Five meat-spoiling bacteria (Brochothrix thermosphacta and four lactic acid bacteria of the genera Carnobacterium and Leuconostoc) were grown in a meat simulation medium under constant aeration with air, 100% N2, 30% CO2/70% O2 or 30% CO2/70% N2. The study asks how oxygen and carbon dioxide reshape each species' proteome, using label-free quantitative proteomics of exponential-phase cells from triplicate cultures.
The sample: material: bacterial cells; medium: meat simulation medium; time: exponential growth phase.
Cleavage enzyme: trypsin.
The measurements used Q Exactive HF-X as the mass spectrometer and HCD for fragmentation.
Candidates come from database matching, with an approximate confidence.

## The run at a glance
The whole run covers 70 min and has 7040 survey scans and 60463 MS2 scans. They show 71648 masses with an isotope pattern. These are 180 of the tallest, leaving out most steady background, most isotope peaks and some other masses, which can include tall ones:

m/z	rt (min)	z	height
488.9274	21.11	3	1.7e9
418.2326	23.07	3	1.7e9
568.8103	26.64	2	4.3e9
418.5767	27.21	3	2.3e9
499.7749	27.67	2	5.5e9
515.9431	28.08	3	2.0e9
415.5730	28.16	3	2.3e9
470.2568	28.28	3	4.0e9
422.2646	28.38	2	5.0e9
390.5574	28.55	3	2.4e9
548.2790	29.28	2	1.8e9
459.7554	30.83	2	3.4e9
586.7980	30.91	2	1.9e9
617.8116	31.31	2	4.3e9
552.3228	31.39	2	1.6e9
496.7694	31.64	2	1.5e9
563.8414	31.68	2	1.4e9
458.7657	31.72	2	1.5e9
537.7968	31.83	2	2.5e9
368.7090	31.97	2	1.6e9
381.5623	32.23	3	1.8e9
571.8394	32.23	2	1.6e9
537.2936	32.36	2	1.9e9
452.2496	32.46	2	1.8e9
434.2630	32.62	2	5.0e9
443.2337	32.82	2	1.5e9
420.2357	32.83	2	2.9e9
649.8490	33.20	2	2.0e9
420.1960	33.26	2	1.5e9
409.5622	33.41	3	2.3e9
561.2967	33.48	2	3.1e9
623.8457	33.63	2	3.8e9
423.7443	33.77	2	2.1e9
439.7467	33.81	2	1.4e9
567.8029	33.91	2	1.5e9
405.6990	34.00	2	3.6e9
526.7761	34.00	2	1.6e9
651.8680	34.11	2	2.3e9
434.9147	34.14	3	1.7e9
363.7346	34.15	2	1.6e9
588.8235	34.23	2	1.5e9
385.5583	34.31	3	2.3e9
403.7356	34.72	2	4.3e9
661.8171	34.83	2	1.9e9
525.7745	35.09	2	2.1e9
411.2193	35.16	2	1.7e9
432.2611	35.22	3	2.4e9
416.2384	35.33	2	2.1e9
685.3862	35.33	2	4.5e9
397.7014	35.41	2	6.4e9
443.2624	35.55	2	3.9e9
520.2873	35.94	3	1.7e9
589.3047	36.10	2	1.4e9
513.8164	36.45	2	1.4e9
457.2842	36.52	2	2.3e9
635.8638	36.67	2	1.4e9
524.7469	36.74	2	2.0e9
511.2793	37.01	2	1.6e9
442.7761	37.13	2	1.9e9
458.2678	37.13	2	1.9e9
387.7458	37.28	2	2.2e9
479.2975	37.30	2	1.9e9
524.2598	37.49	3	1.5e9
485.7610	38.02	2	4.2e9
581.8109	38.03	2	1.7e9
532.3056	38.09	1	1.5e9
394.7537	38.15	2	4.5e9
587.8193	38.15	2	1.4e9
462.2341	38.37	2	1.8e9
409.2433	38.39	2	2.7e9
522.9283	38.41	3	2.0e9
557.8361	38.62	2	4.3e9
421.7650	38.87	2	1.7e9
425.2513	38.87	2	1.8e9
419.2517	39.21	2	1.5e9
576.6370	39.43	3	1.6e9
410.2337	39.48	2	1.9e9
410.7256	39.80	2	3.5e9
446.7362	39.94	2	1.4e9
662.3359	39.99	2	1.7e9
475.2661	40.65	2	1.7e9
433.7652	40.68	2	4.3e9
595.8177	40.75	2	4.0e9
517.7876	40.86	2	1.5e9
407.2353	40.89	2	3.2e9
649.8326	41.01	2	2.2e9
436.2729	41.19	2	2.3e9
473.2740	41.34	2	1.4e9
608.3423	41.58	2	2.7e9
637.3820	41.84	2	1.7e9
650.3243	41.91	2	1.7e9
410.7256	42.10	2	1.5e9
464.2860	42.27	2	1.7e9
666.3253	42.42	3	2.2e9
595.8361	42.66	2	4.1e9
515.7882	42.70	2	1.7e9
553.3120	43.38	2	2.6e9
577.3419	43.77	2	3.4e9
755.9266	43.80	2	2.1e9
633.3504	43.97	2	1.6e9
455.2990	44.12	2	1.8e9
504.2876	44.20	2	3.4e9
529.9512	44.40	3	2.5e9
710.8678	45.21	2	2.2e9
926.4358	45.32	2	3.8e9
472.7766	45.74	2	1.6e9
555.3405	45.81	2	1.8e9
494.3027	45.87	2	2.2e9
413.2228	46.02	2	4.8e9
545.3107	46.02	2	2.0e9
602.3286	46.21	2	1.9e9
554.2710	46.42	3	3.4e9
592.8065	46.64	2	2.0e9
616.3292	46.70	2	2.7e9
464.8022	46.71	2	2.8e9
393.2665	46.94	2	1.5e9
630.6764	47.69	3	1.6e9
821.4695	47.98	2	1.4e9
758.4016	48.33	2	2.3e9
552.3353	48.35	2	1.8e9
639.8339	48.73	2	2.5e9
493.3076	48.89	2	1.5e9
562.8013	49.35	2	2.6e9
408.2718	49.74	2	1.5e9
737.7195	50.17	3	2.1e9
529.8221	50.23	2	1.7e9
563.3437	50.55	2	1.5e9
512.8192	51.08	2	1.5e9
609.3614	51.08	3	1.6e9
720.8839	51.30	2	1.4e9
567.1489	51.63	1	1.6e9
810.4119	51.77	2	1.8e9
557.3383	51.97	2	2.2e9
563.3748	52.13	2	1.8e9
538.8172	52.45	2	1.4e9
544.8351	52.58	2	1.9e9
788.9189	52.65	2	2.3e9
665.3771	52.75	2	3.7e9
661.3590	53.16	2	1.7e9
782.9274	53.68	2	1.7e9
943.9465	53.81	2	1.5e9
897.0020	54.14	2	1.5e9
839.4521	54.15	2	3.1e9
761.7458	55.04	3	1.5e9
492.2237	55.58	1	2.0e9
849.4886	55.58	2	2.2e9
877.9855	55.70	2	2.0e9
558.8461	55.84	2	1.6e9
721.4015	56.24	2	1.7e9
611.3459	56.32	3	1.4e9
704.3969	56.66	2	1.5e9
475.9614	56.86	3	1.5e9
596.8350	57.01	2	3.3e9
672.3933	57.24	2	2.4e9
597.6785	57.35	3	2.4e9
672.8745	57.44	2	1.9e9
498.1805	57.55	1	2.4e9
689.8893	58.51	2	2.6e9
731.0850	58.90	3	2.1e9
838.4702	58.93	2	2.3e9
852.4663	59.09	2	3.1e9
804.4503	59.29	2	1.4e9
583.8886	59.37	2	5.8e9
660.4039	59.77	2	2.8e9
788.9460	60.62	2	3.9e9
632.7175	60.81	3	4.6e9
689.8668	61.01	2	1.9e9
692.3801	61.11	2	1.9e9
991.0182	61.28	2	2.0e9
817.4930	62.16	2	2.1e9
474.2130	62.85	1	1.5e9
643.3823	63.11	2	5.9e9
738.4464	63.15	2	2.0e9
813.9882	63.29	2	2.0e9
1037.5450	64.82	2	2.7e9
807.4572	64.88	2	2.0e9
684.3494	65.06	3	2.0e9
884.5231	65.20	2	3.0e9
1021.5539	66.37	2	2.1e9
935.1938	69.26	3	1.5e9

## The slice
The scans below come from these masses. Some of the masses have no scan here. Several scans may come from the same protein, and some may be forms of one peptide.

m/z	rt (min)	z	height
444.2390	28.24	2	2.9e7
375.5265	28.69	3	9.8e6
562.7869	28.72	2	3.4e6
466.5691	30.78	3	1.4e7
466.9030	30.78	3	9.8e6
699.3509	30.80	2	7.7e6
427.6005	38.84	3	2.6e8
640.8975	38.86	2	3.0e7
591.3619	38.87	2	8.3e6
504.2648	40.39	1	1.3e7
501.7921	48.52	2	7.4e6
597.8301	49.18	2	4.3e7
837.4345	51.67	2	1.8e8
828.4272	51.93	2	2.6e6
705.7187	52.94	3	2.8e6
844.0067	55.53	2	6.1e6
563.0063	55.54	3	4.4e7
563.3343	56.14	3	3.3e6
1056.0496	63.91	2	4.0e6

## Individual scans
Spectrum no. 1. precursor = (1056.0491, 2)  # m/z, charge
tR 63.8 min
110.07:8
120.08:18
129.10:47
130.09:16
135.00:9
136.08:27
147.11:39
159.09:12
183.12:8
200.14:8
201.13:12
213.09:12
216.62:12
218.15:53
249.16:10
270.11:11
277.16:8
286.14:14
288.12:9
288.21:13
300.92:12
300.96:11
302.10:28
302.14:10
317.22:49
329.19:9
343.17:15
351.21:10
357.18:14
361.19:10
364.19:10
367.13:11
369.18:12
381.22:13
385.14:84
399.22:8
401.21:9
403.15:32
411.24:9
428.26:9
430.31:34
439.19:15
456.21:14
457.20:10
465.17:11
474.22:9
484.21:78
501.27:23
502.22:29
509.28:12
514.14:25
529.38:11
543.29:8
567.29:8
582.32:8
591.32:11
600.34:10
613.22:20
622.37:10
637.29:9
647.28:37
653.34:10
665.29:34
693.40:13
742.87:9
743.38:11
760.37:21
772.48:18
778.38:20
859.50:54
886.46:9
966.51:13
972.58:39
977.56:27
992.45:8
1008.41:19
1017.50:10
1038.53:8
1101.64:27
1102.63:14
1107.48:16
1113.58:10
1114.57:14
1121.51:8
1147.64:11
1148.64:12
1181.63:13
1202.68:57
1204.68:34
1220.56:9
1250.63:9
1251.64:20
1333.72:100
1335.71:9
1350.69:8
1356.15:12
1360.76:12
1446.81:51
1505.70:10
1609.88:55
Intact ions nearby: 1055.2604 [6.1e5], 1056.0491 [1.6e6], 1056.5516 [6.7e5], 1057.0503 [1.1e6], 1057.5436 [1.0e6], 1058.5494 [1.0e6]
Matches:
- DGETVYIMTELSNEVIVAK | very high
Fragment matches:
* 129.10 = y1-H2O+
* 130.09 = y1-NH3+
* 136.08 = immonium Y
* 147.11 = y1+
* 200.14 = y2-H2O+
* 201.13 = y2-NH3+
* 218.15 = y2+
* 249.16 = internal YI-CO
* 270.11 = internal GET-H2O
* 277.16 = internal YI
* 288.12 = internal GET
* 302.10 = b3+
* 317.22 = y3+
* 343.17 = internal NEV
* 364.19 = internal TVY
* 385.14 = b4-H2O+
* 403.15 = b4+
* 430.31 = y4+
* 474.22 = a5+
* 484.21 = b5-H2O+
* 502.22 = b5+
* 529.38 = y5+
* 637.29 = a6+
* 647.28 = b6-H2O+
* 665.29 = b6+
* 778.38 = b7+
* 859.50 = y8+
* 972.58 = y9+
* 992.45 = b9-H2O+
* 1101.64 = y10+
* 1121.51 = b10-H2O+
* 1202.68 = y11+
* 1333.72 = y12+
* 1446.81 = y13+
* 1609.88 = y14+

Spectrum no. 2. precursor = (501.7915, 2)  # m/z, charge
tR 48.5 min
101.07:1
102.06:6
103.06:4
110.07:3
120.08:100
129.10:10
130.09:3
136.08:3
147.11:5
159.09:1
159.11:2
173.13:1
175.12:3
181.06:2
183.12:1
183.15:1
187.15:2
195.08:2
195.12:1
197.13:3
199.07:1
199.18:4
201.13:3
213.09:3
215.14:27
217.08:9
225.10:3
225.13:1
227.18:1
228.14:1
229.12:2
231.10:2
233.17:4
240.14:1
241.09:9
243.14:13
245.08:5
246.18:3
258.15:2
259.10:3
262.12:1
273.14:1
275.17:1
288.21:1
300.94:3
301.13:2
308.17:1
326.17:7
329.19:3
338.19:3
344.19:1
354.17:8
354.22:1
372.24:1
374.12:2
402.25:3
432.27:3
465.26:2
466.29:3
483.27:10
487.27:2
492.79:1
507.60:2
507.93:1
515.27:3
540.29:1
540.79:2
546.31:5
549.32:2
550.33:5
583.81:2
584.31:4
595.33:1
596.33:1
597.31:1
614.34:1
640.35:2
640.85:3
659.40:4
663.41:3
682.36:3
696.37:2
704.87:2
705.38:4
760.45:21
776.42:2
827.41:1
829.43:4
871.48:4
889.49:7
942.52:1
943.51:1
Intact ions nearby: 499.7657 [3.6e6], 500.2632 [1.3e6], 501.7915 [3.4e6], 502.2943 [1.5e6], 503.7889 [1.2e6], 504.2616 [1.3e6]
Matches:
- LETLNWVK | very high
Fragment matches:
* 102.06 = immonium E
* 129.10 = y1-H2O+
* 130.09 = y1-NH3+
* 147.11 = y1+
* 159.09 = immonium W
* 215.14 = a2+
* 225.13 = b2-H2O+
* 243.14 = b2+
* 246.18 = y2+
* 326.17 = b3-H2O+
* 329.19 = internal TLN
* 344.19 = b3+
* 432.27 = y3+
* 492.79 = p-H2O++
* 515.27 = internal TLNW
* 546.31 = y4+
* 659.40 = y5+
* 760.45 = y6+
* 871.48 = y7-H2O+
* 889.49 = y7+

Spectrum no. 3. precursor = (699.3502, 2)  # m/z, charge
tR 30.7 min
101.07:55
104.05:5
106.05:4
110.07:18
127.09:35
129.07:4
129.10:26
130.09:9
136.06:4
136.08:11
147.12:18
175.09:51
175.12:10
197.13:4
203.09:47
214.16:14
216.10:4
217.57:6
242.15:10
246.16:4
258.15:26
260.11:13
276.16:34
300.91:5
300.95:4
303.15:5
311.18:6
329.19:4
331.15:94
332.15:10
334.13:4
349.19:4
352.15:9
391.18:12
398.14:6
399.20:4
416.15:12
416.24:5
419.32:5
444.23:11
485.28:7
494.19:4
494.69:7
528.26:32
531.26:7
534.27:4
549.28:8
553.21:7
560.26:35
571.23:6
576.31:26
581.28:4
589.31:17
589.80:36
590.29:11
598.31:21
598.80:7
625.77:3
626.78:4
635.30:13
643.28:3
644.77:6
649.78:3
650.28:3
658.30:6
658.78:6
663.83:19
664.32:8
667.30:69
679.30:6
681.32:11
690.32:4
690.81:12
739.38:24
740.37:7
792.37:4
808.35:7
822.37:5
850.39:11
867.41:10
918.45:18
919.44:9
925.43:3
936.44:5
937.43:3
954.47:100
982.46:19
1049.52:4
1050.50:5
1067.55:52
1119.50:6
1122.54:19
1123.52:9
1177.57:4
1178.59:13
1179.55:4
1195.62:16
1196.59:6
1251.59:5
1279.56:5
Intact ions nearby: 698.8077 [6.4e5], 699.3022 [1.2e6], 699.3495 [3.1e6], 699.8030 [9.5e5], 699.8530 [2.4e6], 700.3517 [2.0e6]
Matches:
- AMQISQYGKDEK | very high
Fragment matches:
* 101.07 = immonium Q
* 104.05 = immonium M
* 129.10 = y1-H2O+
* 130.09 = y1-NH3+
* 136.08 = immonium Y
* 147.12 = y1+
* 175.09 = a2+
* 203.09 = b2+
* 214.16 = internal QI-CO
* 216.10 = internal SQ
* 242.15 = internal QI
* 258.15 = y2-H2O+
* 260.11 = internal MQ
* 276.16 = y2+
* 303.15 = a3+
* 311.18 = internal QIS-H2O
* 329.19 = internal QIS
* 331.15 = b3+
* 391.18 = y3+
* 416.24 = a4+
* 444.23 = b4+
* 531.26 = b5+
* 534.27 = y9++
* 576.31 = y5+
* 589.31 = y10-H2O++
* 589.80 = y10-NH3++
* 598.31 = y10++
* 663.83 = y11++
* 739.38 = y6+
* 936.44 = y8-H2O+
* 937.43 = y8-NH3+
* 954.47 = y8+
* 1067.55 = y9+
* 1122.54 = b10+
* 1178.59 = y10-NH3+
* 1195.62 = y10+
* 1251.59 = b11+

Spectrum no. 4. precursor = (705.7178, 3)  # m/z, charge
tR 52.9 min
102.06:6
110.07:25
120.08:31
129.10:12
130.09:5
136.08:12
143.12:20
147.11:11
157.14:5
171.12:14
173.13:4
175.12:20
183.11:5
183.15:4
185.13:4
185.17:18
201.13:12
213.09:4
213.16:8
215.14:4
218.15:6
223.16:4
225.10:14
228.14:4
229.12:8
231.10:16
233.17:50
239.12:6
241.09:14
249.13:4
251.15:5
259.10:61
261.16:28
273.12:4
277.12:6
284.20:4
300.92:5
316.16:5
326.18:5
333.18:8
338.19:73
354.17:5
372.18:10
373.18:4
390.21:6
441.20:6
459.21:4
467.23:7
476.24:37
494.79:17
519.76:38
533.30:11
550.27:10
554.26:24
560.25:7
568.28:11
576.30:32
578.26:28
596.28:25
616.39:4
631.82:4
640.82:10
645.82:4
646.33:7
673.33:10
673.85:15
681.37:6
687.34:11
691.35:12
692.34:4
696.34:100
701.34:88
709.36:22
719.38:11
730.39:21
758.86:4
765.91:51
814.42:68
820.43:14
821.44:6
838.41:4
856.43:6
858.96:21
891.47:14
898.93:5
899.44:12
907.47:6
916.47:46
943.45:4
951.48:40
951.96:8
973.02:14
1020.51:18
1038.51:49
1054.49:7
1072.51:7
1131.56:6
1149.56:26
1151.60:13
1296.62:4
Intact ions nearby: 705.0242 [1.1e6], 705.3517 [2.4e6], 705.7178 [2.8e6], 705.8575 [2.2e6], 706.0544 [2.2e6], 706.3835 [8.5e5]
Matches:
- GLIDSVALNEDGSIDRVVSR | high
Fragment matches:
* 102.06 = immonium E
* 143.12 = a2+
* 171.12 = b2+
* 175.12 = y1+
* 284.20 = b3+
* 494.79 = y9++
* 673.85 = y12++
* 730.39 = y13++
* 765.91 = y14++
* 858.96 = y16++
* 907.47 = y17-H2O++
* 916.47 = y17++
* 973.02 = y18++

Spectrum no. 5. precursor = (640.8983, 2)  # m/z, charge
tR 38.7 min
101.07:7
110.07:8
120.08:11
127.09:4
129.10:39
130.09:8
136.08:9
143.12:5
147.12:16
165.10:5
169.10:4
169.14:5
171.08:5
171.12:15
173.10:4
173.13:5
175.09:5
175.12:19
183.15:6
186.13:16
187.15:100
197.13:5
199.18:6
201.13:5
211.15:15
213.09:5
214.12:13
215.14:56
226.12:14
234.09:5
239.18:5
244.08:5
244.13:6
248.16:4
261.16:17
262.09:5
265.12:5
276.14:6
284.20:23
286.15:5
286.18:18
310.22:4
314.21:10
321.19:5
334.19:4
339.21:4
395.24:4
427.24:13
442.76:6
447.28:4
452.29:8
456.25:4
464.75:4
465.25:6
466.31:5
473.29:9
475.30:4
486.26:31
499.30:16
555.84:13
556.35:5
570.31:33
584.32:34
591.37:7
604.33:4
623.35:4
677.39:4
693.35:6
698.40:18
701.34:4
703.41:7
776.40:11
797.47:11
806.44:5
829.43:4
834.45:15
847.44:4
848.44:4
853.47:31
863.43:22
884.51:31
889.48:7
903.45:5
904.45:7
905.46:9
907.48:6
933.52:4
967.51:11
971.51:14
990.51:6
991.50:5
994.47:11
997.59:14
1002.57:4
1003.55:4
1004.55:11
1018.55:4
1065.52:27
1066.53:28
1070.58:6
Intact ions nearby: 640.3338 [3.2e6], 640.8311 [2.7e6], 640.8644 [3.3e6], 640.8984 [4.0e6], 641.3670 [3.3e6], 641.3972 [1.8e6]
Matches:
- VAILSVKPGSGPR | very high
Fragment matches:
* 143.12 = a2+
* 171.12 = b2+
* 175.12 = y1+
* 284.20 = b3+
* 442.76 = y9++
* 466.31 = b5-H2O+
* 499.30 = y10++
* 555.84 = y11++
* 570.31 = y6+
* 591.37 = y12++
* 698.40 = y7+
* 797.47 = y8+
* 884.51 = y9+
* 997.59 = y10+

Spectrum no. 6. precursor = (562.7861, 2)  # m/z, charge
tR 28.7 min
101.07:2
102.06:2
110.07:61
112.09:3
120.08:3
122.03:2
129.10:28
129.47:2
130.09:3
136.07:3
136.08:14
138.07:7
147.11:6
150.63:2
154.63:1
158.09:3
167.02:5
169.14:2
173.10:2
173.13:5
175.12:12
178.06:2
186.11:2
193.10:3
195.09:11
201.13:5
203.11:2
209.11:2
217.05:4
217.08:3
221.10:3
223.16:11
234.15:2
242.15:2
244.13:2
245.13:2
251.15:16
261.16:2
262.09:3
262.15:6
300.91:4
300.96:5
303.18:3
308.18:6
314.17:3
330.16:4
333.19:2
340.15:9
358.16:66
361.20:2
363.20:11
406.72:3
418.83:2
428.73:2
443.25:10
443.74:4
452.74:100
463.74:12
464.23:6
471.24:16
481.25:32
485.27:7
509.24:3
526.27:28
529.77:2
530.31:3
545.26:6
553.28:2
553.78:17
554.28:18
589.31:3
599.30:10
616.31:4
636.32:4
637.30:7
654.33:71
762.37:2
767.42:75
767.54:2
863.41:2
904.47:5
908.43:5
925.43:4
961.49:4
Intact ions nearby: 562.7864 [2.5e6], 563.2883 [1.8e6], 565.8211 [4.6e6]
Matches:
- YGHLQYTSR | very high
Fragment matches:
* 101.07 = immonium Q
* 110.07 = immonium H
* 112.09 = immonium R-NH3
* 136.08 = immonium Y
* 158.09 = y1-NH3+
* 175.12 = y1+
* 193.10 = a2+
* 195.09 = internal GH
* 221.10 = b2+
* 223.16 = internal HL-CO
* 242.15 = internal LQ
* 245.13 = y2-NH3+
* 251.15 = internal HL
* 262.15 = y2+
* 308.18 = internal GHL
* 330.16 = a3+
* 340.15 = b3-H2O+
* 358.16 = b3+
* 363.20 = y3+
* 443.25 = a4+
* 443.74 = y7-H2O++
* 452.74 = y7++
* 471.24 = b4+
* 481.25 = y8++
* 509.24 = y4-NH3+
* 526.27 = y4+
* 553.78 = p-H2O++
* 554.28 = p-NH3++
* 599.30 = b5+
* 636.32 = y5-H2O+
* 637.30 = y5-NH3+
* 654.33 = y5+
* 762.37 = b6+
* 767.42 = y6+
* 904.47 = y7+

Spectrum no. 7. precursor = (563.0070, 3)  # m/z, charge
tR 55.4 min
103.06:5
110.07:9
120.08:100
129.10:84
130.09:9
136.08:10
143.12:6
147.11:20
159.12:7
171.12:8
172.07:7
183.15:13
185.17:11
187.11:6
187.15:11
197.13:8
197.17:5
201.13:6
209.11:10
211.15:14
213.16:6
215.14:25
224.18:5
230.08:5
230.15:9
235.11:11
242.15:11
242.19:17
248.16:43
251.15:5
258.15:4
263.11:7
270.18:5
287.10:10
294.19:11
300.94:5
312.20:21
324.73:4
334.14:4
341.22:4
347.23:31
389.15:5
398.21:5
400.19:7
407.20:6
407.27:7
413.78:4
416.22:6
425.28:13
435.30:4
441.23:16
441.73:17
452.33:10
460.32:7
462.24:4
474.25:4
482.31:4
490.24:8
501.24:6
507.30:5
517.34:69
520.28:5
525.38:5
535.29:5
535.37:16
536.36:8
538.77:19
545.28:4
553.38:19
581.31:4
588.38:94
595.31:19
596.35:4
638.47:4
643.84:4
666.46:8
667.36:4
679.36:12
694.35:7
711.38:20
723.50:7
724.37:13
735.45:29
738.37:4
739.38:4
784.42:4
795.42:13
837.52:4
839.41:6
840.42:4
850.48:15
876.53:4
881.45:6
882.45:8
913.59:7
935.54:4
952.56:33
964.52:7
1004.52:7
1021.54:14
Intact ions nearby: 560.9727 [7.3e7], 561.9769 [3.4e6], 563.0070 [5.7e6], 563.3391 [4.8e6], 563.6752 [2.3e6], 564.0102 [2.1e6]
Matches:
- KLPLTLGNDFAGIVTK | very high
Fragment matches:
* 120.08 = immonium F
* 129.10 = y1-H2O+
* 130.09 = y1-NH3+
* 143.12 = internal LG-CO
* 147.11 = y1+
* 171.12 = internal LG
* 172.07 = internal GN
* 183.15 = internal LP-CO
* 185.17 = internal IV-CO
* 187.15 = internal LT-CO
* 197.13 = internal LT-H2O
* 201.13 = internal VT
* 211.15 = internal LP
* 213.16 = internal IV
* 215.14 = internal LT
* 224.18 = b2-H2O+
* 230.08 = internal ND
* 230.15 = y2-H2O+
* 235.11 = internal DF-CO
* 242.15 = internal AGI
* 242.19 = b2+
* 248.16 = y2+
* 263.11 = internal DF
* 270.18 = internal GIV
* 287.10 = internal GND
* 294.19 = internal PLT-H2O
* 312.20 = internal PLT
* 324.73 = b6-H2O++
* 334.14 = internal DFA
* 341.22 = internal AGIV
* 347.23 = y3+
* 400.19 = internal LGND
* 425.28 = internal LPLT
* 435.30 = b4-NH3+
* 452.33 = b4+
* 460.32 = y4+
* 482.31 = internal PLTLG
* 517.34 = y5+
* 525.38 = a5+
* 535.37 = b5-H2O+
* 553.38 = b5+
* 588.38 = y6+
* 596.35 = internal PLTLGN
* 638.47 = a6+
* 666.46 = b6+
* 735.45 = y7+
* 837.52 = b8+
* 850.48 = y8+
* 935.54 = b9-NH3+
* 952.56 = b9+
* 964.52 = y9+
* 1004.52 = y10-NH3+
* 1021.54 = y10+

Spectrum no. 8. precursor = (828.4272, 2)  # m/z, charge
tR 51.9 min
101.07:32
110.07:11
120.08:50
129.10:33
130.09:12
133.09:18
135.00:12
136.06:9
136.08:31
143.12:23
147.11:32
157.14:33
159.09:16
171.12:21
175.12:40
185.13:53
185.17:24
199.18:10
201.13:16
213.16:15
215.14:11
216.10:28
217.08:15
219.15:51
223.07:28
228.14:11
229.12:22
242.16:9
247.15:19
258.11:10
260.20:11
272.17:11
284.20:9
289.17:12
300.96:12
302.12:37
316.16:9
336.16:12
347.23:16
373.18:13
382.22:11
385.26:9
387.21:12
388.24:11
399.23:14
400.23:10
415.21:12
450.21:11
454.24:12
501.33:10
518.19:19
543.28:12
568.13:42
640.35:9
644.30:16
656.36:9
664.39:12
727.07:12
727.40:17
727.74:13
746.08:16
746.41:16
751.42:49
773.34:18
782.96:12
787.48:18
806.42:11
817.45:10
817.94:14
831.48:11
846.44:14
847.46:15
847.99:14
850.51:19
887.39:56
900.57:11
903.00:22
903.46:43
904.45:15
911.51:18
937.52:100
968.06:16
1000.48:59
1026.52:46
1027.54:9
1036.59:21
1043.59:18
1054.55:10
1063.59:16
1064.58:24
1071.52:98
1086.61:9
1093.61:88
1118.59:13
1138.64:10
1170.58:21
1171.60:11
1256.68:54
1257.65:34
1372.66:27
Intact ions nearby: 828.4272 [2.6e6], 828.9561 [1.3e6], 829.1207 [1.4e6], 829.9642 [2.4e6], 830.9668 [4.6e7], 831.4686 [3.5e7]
Matches:
- GLIDSVALNEDGSID[Dehydrated]R | very low
- GLIDSVALNED[Dehydrated]GSIDR | very low
- GLIDSVALNEDGS[Dehydrated]IDR | very low
Fragment matches (top candidate):
* 143.12 = a2+
* 171.12 = b2+
* 175.12 = y1+
* 284.20 = b3+
* 316.16 = internal IDS
* 399.23 = b4+
* 454.24 = y4-H2O+
* 644.30 = y6+
* 656.36 = b7+
* 773.34 = y7+
* 887.39 = y8+
* 1000.48 = y9+
* 1071.52 = y10+
* 1170.58 = y11+
* 1372.66 = y13+

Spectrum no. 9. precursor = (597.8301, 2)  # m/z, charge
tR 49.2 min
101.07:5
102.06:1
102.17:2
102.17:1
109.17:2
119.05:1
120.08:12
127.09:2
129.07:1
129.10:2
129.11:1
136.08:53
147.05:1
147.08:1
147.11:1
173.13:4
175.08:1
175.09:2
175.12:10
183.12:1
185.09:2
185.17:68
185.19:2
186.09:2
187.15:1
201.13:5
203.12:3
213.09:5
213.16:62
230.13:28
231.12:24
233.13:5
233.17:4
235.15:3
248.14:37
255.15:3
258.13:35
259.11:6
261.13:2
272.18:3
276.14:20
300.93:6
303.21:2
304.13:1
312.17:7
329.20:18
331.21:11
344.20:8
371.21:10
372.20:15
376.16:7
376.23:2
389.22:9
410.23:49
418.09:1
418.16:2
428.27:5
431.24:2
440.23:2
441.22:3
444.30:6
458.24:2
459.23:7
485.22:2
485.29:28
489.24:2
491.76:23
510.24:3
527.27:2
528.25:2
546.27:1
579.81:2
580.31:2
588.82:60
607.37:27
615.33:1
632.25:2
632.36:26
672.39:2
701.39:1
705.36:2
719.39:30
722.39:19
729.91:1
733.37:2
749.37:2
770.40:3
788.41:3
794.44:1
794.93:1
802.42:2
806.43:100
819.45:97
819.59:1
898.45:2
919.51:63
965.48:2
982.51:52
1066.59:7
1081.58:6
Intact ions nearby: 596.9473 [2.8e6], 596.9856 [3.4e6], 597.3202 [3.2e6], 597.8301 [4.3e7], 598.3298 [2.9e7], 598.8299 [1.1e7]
Matches:
- QFISSFGVGPR | high
Fragment matches:
* 101.07 = a1+
* 120.08 = immonium F
* 129.11 = immonium R
* 147.08 = internal SS-CO
* 173.13 = internal IS-CO
* 175.08 = internal SS
* 175.12 = y1+
* 183.12 = internal IS-H2O
* 201.13 = internal IS
* 248.14 = a2+
* 255.15 = y2-NH3+
* 258.13 = b2-H2O+
* 259.11 = b2-NH3+
* 272.18 = y2+
* 276.14 = b2+
* 312.17 = y3-NH3+
* 329.20 = y3+
* 371.21 = b3-H2O+
* 372.20 = b3-NH3+
* 389.22 = b3+
* 428.27 = y4+
* 458.24 = b4-H2O+
* 459.23 = b4-NH3+
* 485.29 = y5+
* 546.27 = b5-NH3+
* 588.82 = p-H2O++
* 615.33 = y6-NH3+
* 632.36 = y6+
* 701.39 = y7-H2O+
* 719.39 = y7+
* 749.37 = b7-H2O+
* 788.41 = y8-H2O+
* 806.43 = y8+
* 919.51 = y9+
* 1066.59 = y10+

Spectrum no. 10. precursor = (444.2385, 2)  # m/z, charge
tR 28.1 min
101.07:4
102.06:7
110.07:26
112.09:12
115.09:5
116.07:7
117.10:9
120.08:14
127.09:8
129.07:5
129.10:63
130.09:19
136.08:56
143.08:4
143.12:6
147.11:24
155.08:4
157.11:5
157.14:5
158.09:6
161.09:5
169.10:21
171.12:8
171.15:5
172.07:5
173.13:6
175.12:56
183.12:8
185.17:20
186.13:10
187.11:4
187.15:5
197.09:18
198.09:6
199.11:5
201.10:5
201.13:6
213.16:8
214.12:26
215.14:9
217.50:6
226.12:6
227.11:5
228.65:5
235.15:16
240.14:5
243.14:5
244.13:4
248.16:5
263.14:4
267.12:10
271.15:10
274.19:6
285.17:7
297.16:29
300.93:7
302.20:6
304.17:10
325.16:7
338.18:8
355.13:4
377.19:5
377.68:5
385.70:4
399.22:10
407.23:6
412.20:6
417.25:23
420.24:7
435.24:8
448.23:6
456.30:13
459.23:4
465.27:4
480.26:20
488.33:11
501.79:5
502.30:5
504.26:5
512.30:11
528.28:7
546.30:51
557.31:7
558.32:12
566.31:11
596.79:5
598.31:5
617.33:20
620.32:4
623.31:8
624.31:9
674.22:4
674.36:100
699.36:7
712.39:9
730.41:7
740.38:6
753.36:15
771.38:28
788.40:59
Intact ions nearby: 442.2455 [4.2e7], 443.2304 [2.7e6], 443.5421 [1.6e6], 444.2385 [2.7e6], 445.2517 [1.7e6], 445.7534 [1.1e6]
Matches:
- VNGAELER | very high
Fragment matches:
* 102.06 = immonium E
* 112.09 = immonium R-NH3
* 157.11 = y1-H2O+
* 158.09 = y1-NH3+
* 175.12 = y1+
* 186.13 = a2+
* 197.09 = b2-NH3+
* 214.12 = b2+
* 271.15 = b3+
* 304.17 = y2+
* 325.16 = b4-NH3+
* 385.70 = y7-H2O++
* 417.25 = y3+
* 435.24 = p-H2O++
* 528.28 = y4-H2O+
* 546.30 = y4+
* 617.33 = y5+
* 674.36 = y6+
* 771.38 = y7-NH3+
* 788.40 = y7+

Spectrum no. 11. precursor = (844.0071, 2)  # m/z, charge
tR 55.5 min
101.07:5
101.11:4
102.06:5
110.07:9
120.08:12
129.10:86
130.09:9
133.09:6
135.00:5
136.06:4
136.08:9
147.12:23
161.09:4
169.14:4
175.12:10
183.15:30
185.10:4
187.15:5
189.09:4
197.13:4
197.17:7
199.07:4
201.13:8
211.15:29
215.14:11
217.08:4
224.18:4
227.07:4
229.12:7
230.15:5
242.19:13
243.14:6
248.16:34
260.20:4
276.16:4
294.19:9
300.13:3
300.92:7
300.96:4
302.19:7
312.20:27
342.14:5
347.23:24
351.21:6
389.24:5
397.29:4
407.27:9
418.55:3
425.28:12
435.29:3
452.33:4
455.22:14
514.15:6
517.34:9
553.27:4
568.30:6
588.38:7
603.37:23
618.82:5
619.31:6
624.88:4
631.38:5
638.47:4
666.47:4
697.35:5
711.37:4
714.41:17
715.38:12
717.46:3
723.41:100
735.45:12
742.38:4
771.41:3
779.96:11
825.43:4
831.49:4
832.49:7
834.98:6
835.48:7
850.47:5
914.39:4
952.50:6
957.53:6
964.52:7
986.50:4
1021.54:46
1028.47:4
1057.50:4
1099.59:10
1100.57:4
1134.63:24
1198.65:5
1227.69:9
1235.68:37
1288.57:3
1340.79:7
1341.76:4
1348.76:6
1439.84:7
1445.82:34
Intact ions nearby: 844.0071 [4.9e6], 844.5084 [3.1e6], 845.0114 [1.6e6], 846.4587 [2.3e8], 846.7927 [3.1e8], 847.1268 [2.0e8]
The same neutral mass as scan 7, in a different charge state and at about the same time. Shared peaks include scan 7's y2+, y3+, y5+, y6+, y7+, y8+, y9+ and y10+.
Matches:
- KLPLTLGNDFAGIVTK | very high
Fragment matches:
* 101.11 = a1+
* 120.08 = immonium F
* 129.10 = y1-H2O+
* 130.09 = y1-NH3+
* 147.12 = y1+
* 183.15 = internal LP-CO
* 187.15 = internal LT-CO
* 197.13 = internal LT-H2O
* 201.13 = internal VT
* 211.15 = internal LP
* 215.14 = internal LT
* 224.18 = b2-H2O+
* 230.15 = y2-H2O+
* 242.19 = b2+
* 248.16 = y2+
* 294.19 = internal PLT-H2O
* 312.20 = internal PLT
* 347.23 = y3+
* 425.28 = internal LPLT
* 452.33 = b4+
* 517.34 = y5+
* 588.38 = y6+
* 638.47 = a6+
* 666.47 = b6+
* 714.41 = y14-H2O++
* 723.41 = y14++
* 735.45 = y7+
* 779.96 = y15++
* 835.48 = p-NH3++
* 850.47 = y8+
* 964.52 = y9+
* 1021.54 = y10+
* 1134.63 = y11+
* 1227.69 = b12+
* 1235.68 = y12+
* 1340.79 = b13+
* 1348.76 = y13+
* 1439.84 = b14+
* 1445.82 = y14+

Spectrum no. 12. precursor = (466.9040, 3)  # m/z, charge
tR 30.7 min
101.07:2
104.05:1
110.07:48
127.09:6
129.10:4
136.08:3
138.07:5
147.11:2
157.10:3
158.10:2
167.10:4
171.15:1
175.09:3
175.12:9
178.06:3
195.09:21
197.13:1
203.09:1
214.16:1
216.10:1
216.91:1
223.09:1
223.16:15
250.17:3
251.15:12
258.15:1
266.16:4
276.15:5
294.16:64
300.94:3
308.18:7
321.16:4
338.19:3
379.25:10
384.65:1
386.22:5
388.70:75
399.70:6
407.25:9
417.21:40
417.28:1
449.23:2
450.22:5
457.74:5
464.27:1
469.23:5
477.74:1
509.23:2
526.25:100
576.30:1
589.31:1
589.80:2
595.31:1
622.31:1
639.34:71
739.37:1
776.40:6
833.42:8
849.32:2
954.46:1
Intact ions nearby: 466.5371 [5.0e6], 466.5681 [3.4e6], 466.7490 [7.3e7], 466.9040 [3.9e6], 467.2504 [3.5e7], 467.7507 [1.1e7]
Matches:
- AMQISQYGKDEK picked at isotope +1 | moderate
Fragment matches:
* 101.07 = immonium Q
* 104.05 = immonium M
* 129.10 = y1-H2O+
* 136.08 = immonium Y
* 147.11 = y1+
* 175.09 = a2+
* 203.09 = b2+
* 258.15 = y2-H2O+
* 469.23 = y8-NH3++
* 477.74 = y8++
* 576.30 = y5+
* 589.31 = y10-H2O++
* 589.80 = y10-NH3++
* 739.37 = y6+
* 954.46 = y8+

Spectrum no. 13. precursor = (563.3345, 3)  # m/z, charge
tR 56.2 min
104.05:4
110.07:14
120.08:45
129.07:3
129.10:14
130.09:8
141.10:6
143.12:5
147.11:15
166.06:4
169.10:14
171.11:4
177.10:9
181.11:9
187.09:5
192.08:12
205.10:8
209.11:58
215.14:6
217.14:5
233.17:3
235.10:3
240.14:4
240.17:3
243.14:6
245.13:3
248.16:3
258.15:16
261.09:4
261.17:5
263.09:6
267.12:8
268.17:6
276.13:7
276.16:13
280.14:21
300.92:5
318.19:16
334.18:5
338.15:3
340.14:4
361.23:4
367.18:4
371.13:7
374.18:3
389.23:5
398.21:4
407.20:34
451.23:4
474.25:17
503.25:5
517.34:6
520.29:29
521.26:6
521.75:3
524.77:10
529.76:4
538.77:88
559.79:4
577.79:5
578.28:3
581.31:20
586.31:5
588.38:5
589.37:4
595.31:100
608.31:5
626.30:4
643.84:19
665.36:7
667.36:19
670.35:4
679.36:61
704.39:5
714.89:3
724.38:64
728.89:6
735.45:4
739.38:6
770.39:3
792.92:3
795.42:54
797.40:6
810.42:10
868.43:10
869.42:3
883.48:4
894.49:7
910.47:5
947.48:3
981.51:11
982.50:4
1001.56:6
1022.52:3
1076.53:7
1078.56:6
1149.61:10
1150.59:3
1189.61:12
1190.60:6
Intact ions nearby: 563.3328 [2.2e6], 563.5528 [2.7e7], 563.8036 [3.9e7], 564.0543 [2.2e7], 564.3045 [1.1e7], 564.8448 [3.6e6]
Matches:
- KLPLTLGN[Deamidated]DFAGIVTK | low
Fragment matches:
* 120.08 = immonium F
* 129.10 = y1-H2O+
* 130.09 = y1-NH3+
* 147.11 = y1+
* 248.16 = y2+
* 517.34 = y5+
* 588.38 = y6+
* 735.45 = y7+
* 1022.52 = y10+

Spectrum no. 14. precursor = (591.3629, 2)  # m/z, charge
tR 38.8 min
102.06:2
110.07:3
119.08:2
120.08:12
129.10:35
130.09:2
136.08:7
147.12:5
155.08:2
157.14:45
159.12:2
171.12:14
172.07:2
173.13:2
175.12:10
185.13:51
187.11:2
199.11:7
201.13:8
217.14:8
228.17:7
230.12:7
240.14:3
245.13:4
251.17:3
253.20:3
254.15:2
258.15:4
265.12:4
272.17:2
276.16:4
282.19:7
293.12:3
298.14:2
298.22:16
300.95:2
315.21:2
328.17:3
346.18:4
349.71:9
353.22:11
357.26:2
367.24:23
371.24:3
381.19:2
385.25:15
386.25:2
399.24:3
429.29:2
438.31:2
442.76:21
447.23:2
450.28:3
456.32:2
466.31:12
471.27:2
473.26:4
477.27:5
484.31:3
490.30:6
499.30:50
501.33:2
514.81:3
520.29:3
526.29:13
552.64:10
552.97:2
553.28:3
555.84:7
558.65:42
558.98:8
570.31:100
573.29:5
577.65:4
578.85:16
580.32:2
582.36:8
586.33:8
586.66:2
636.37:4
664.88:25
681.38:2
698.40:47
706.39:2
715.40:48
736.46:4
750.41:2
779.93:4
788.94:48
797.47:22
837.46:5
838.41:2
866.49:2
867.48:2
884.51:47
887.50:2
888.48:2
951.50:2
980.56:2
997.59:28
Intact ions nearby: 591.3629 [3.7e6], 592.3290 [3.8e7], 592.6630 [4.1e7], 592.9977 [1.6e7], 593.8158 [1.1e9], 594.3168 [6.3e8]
Compared with scan 5, this peptide measures about 99.07 Da lighter. The two peak together, so the shorter may have broken off the longer in the ion source. Shared peaks include that scan's y6+, y7+, y8+, y9+, y9++, y10+, y10++ and y11++. Shifted by that mass: scan 5's b3+ to 185.13 (b2+ here).
Matches:
- AILSVKPGSGPR | very high
Fragment matches:
* 155.08 = internal PG
* 157.14 = a2+
* 159.12 = internal SV-CO
* 173.13 = internal LS-CO
* 175.12 = y1+
* 185.13 = b2+
* 187.11 = internal SV
* 201.13 = internal LS
* 228.17 = internal VK
* 298.22 = b3+
* 315.21 = internal SVK
* 349.71 = y7++
* 357.26 = a4+
* 367.24 = b4-H2O+
* 385.25 = b4+
* 399.24 = y8++
* 442.76 = y9++
* 456.32 = a5+
* 466.31 = b5-H2O+
* 473.26 = y5+
* 484.31 = b5+
* 490.30 = y10-H2O++
* 499.30 = y10++
* 553.28 = y6-NH3+
* 555.84 = y11++
* 570.31 = y6+
* 582.36 = p-H2O++
* 681.38 = y7-NH3+
* 698.40 = y7+
* 797.47 = y8+
* 866.49 = y9-H2O+
* 867.48 = y9-NH3+
* 884.51 = y9+
* 980.56 = y10-NH3+
* 997.59 = y10+

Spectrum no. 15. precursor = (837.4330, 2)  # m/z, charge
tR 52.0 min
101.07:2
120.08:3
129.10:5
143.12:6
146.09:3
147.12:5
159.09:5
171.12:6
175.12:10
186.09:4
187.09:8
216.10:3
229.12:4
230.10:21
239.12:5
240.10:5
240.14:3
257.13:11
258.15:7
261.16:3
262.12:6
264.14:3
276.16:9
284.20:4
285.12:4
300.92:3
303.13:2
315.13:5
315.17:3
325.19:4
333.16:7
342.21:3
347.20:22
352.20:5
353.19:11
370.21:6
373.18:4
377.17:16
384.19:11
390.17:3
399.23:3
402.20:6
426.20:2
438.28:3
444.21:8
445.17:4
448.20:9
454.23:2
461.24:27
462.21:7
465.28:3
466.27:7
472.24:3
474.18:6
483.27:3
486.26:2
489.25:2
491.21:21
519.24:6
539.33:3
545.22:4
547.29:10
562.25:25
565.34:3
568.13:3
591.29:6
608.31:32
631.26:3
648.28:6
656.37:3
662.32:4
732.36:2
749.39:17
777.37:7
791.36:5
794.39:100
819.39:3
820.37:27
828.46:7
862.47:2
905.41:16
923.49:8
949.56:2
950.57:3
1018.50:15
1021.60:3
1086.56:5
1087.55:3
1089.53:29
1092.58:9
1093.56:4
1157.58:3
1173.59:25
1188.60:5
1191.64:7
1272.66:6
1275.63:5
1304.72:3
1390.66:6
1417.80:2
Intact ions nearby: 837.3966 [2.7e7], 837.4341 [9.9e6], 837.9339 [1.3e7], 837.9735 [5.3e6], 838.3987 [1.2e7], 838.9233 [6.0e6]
Against scan 4, the neutral mass is about 441.28 Da lighter. Recurring here: that scan's b2+, b3+ and y1+.
Matches:
- GLIDSVALNEDGSIDR | very high
Fragment matches:
* 143.12 = a2+
* 171.12 = b2+
* 175.12 = y1+
* 284.20 = b3+
* 399.23 = b4+
* 486.26 = b5+
* 547.29 = y5+
* 656.37 = b7+
* 662.32 = y6+
* 791.36 = y7+
* 905.41 = y8+
* 1018.50 = y9+
* 1089.53 = y10+
* 1188.60 = y11+
* 1275.63 = y12+
* 1390.66 = y13+

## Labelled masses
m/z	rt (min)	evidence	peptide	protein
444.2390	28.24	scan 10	VNGAELER	6-phosphogluconolactonase (A0A1D2L2R4)
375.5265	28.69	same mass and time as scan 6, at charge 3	YGHLQYTSR	ylbG
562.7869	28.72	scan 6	YGHLQYTSR	ylbG
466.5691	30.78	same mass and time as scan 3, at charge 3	AMQISQYGKDEK	NADPH:quinone reductase (A0A1D2KBN5)
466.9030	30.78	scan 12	AMQISQYGKDEK picked at isotope +1 (uncertain)	NADPH:quinone reductase (A0A1D2KBN5), if the peptide is right
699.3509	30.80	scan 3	AMQISQYGKDEK	NADPH:quinone reductase (A0A1D2KBN5)
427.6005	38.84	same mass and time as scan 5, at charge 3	VAILSVKPGSGPR	6-phosphogluconolactonase (A0A1D2L2R4)
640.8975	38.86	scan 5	VAILSVKPGSGPR	6-phosphogluconolactonase (A0A1D2L2R4)
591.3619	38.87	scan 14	AILSVKPGSGPR	6-phosphogluconolactonase (A0A1D2L2R4)
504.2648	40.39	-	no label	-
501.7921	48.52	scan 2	LETLNWVK	ylbG
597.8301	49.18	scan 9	QFISSFGVGPR	6-phosphogluconolactonase (A0A1D2L2R4)
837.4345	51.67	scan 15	GLIDSVALNEDGSIDR	6-phosphogluconolactonase (A0A1D2L2R4)
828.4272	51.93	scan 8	GLIDSVALNEDGSID[Dehydrated]R (site uncertain)	6-phosphogluconolactonase (A0A1D2L2R4)
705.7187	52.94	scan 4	GLIDSVALNEDGSIDRVVSR	6-phosphogluconolactonase (A0A1D2L2R4)
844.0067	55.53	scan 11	KLPLTLGNDFAGIVTK	NADPH:quinone reductase (A0A1D2KBN5)
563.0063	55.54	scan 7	KLPLTLGNDFAGIVTK	NADPH:quinone reductase (A0A1D2KBN5)
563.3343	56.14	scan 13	KLPLTLGN[Deamidated]DFAGIVTK (only a guess)	NADPH:quinone reductase (A0A1D2KBN5), if the peptide is right
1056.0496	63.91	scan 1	DGETVYIMTELSNEVIVAK	6-phosphogluconolactonase (A0A1D2L2R4)

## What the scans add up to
- Scans 1, 4, 5, 8, 9, 10, 14 and 15: 7 peptides of 6-phosphogluconolactonase (CNY62_03830, A0A1D2L2R4). These scans cover residues 111-130, 175-195, 202-220 and 284-294 of its 349 residues.
- Scans 2 and 6: 2 peptides of DUF2129 domain-containing protein (ylbG, A0A1D2LWF4). These scans cover residues 27-35 and 56-63 of its 92 residues.
- Scans 3, 7 and 11: 2 peptides of NADPH:quinone reductase (CNY62_03590, A0A1D2KBN5). These scans cover residues 3-14 and 58-73 of its 337 residues. Scans 12 and 13 may belong here too.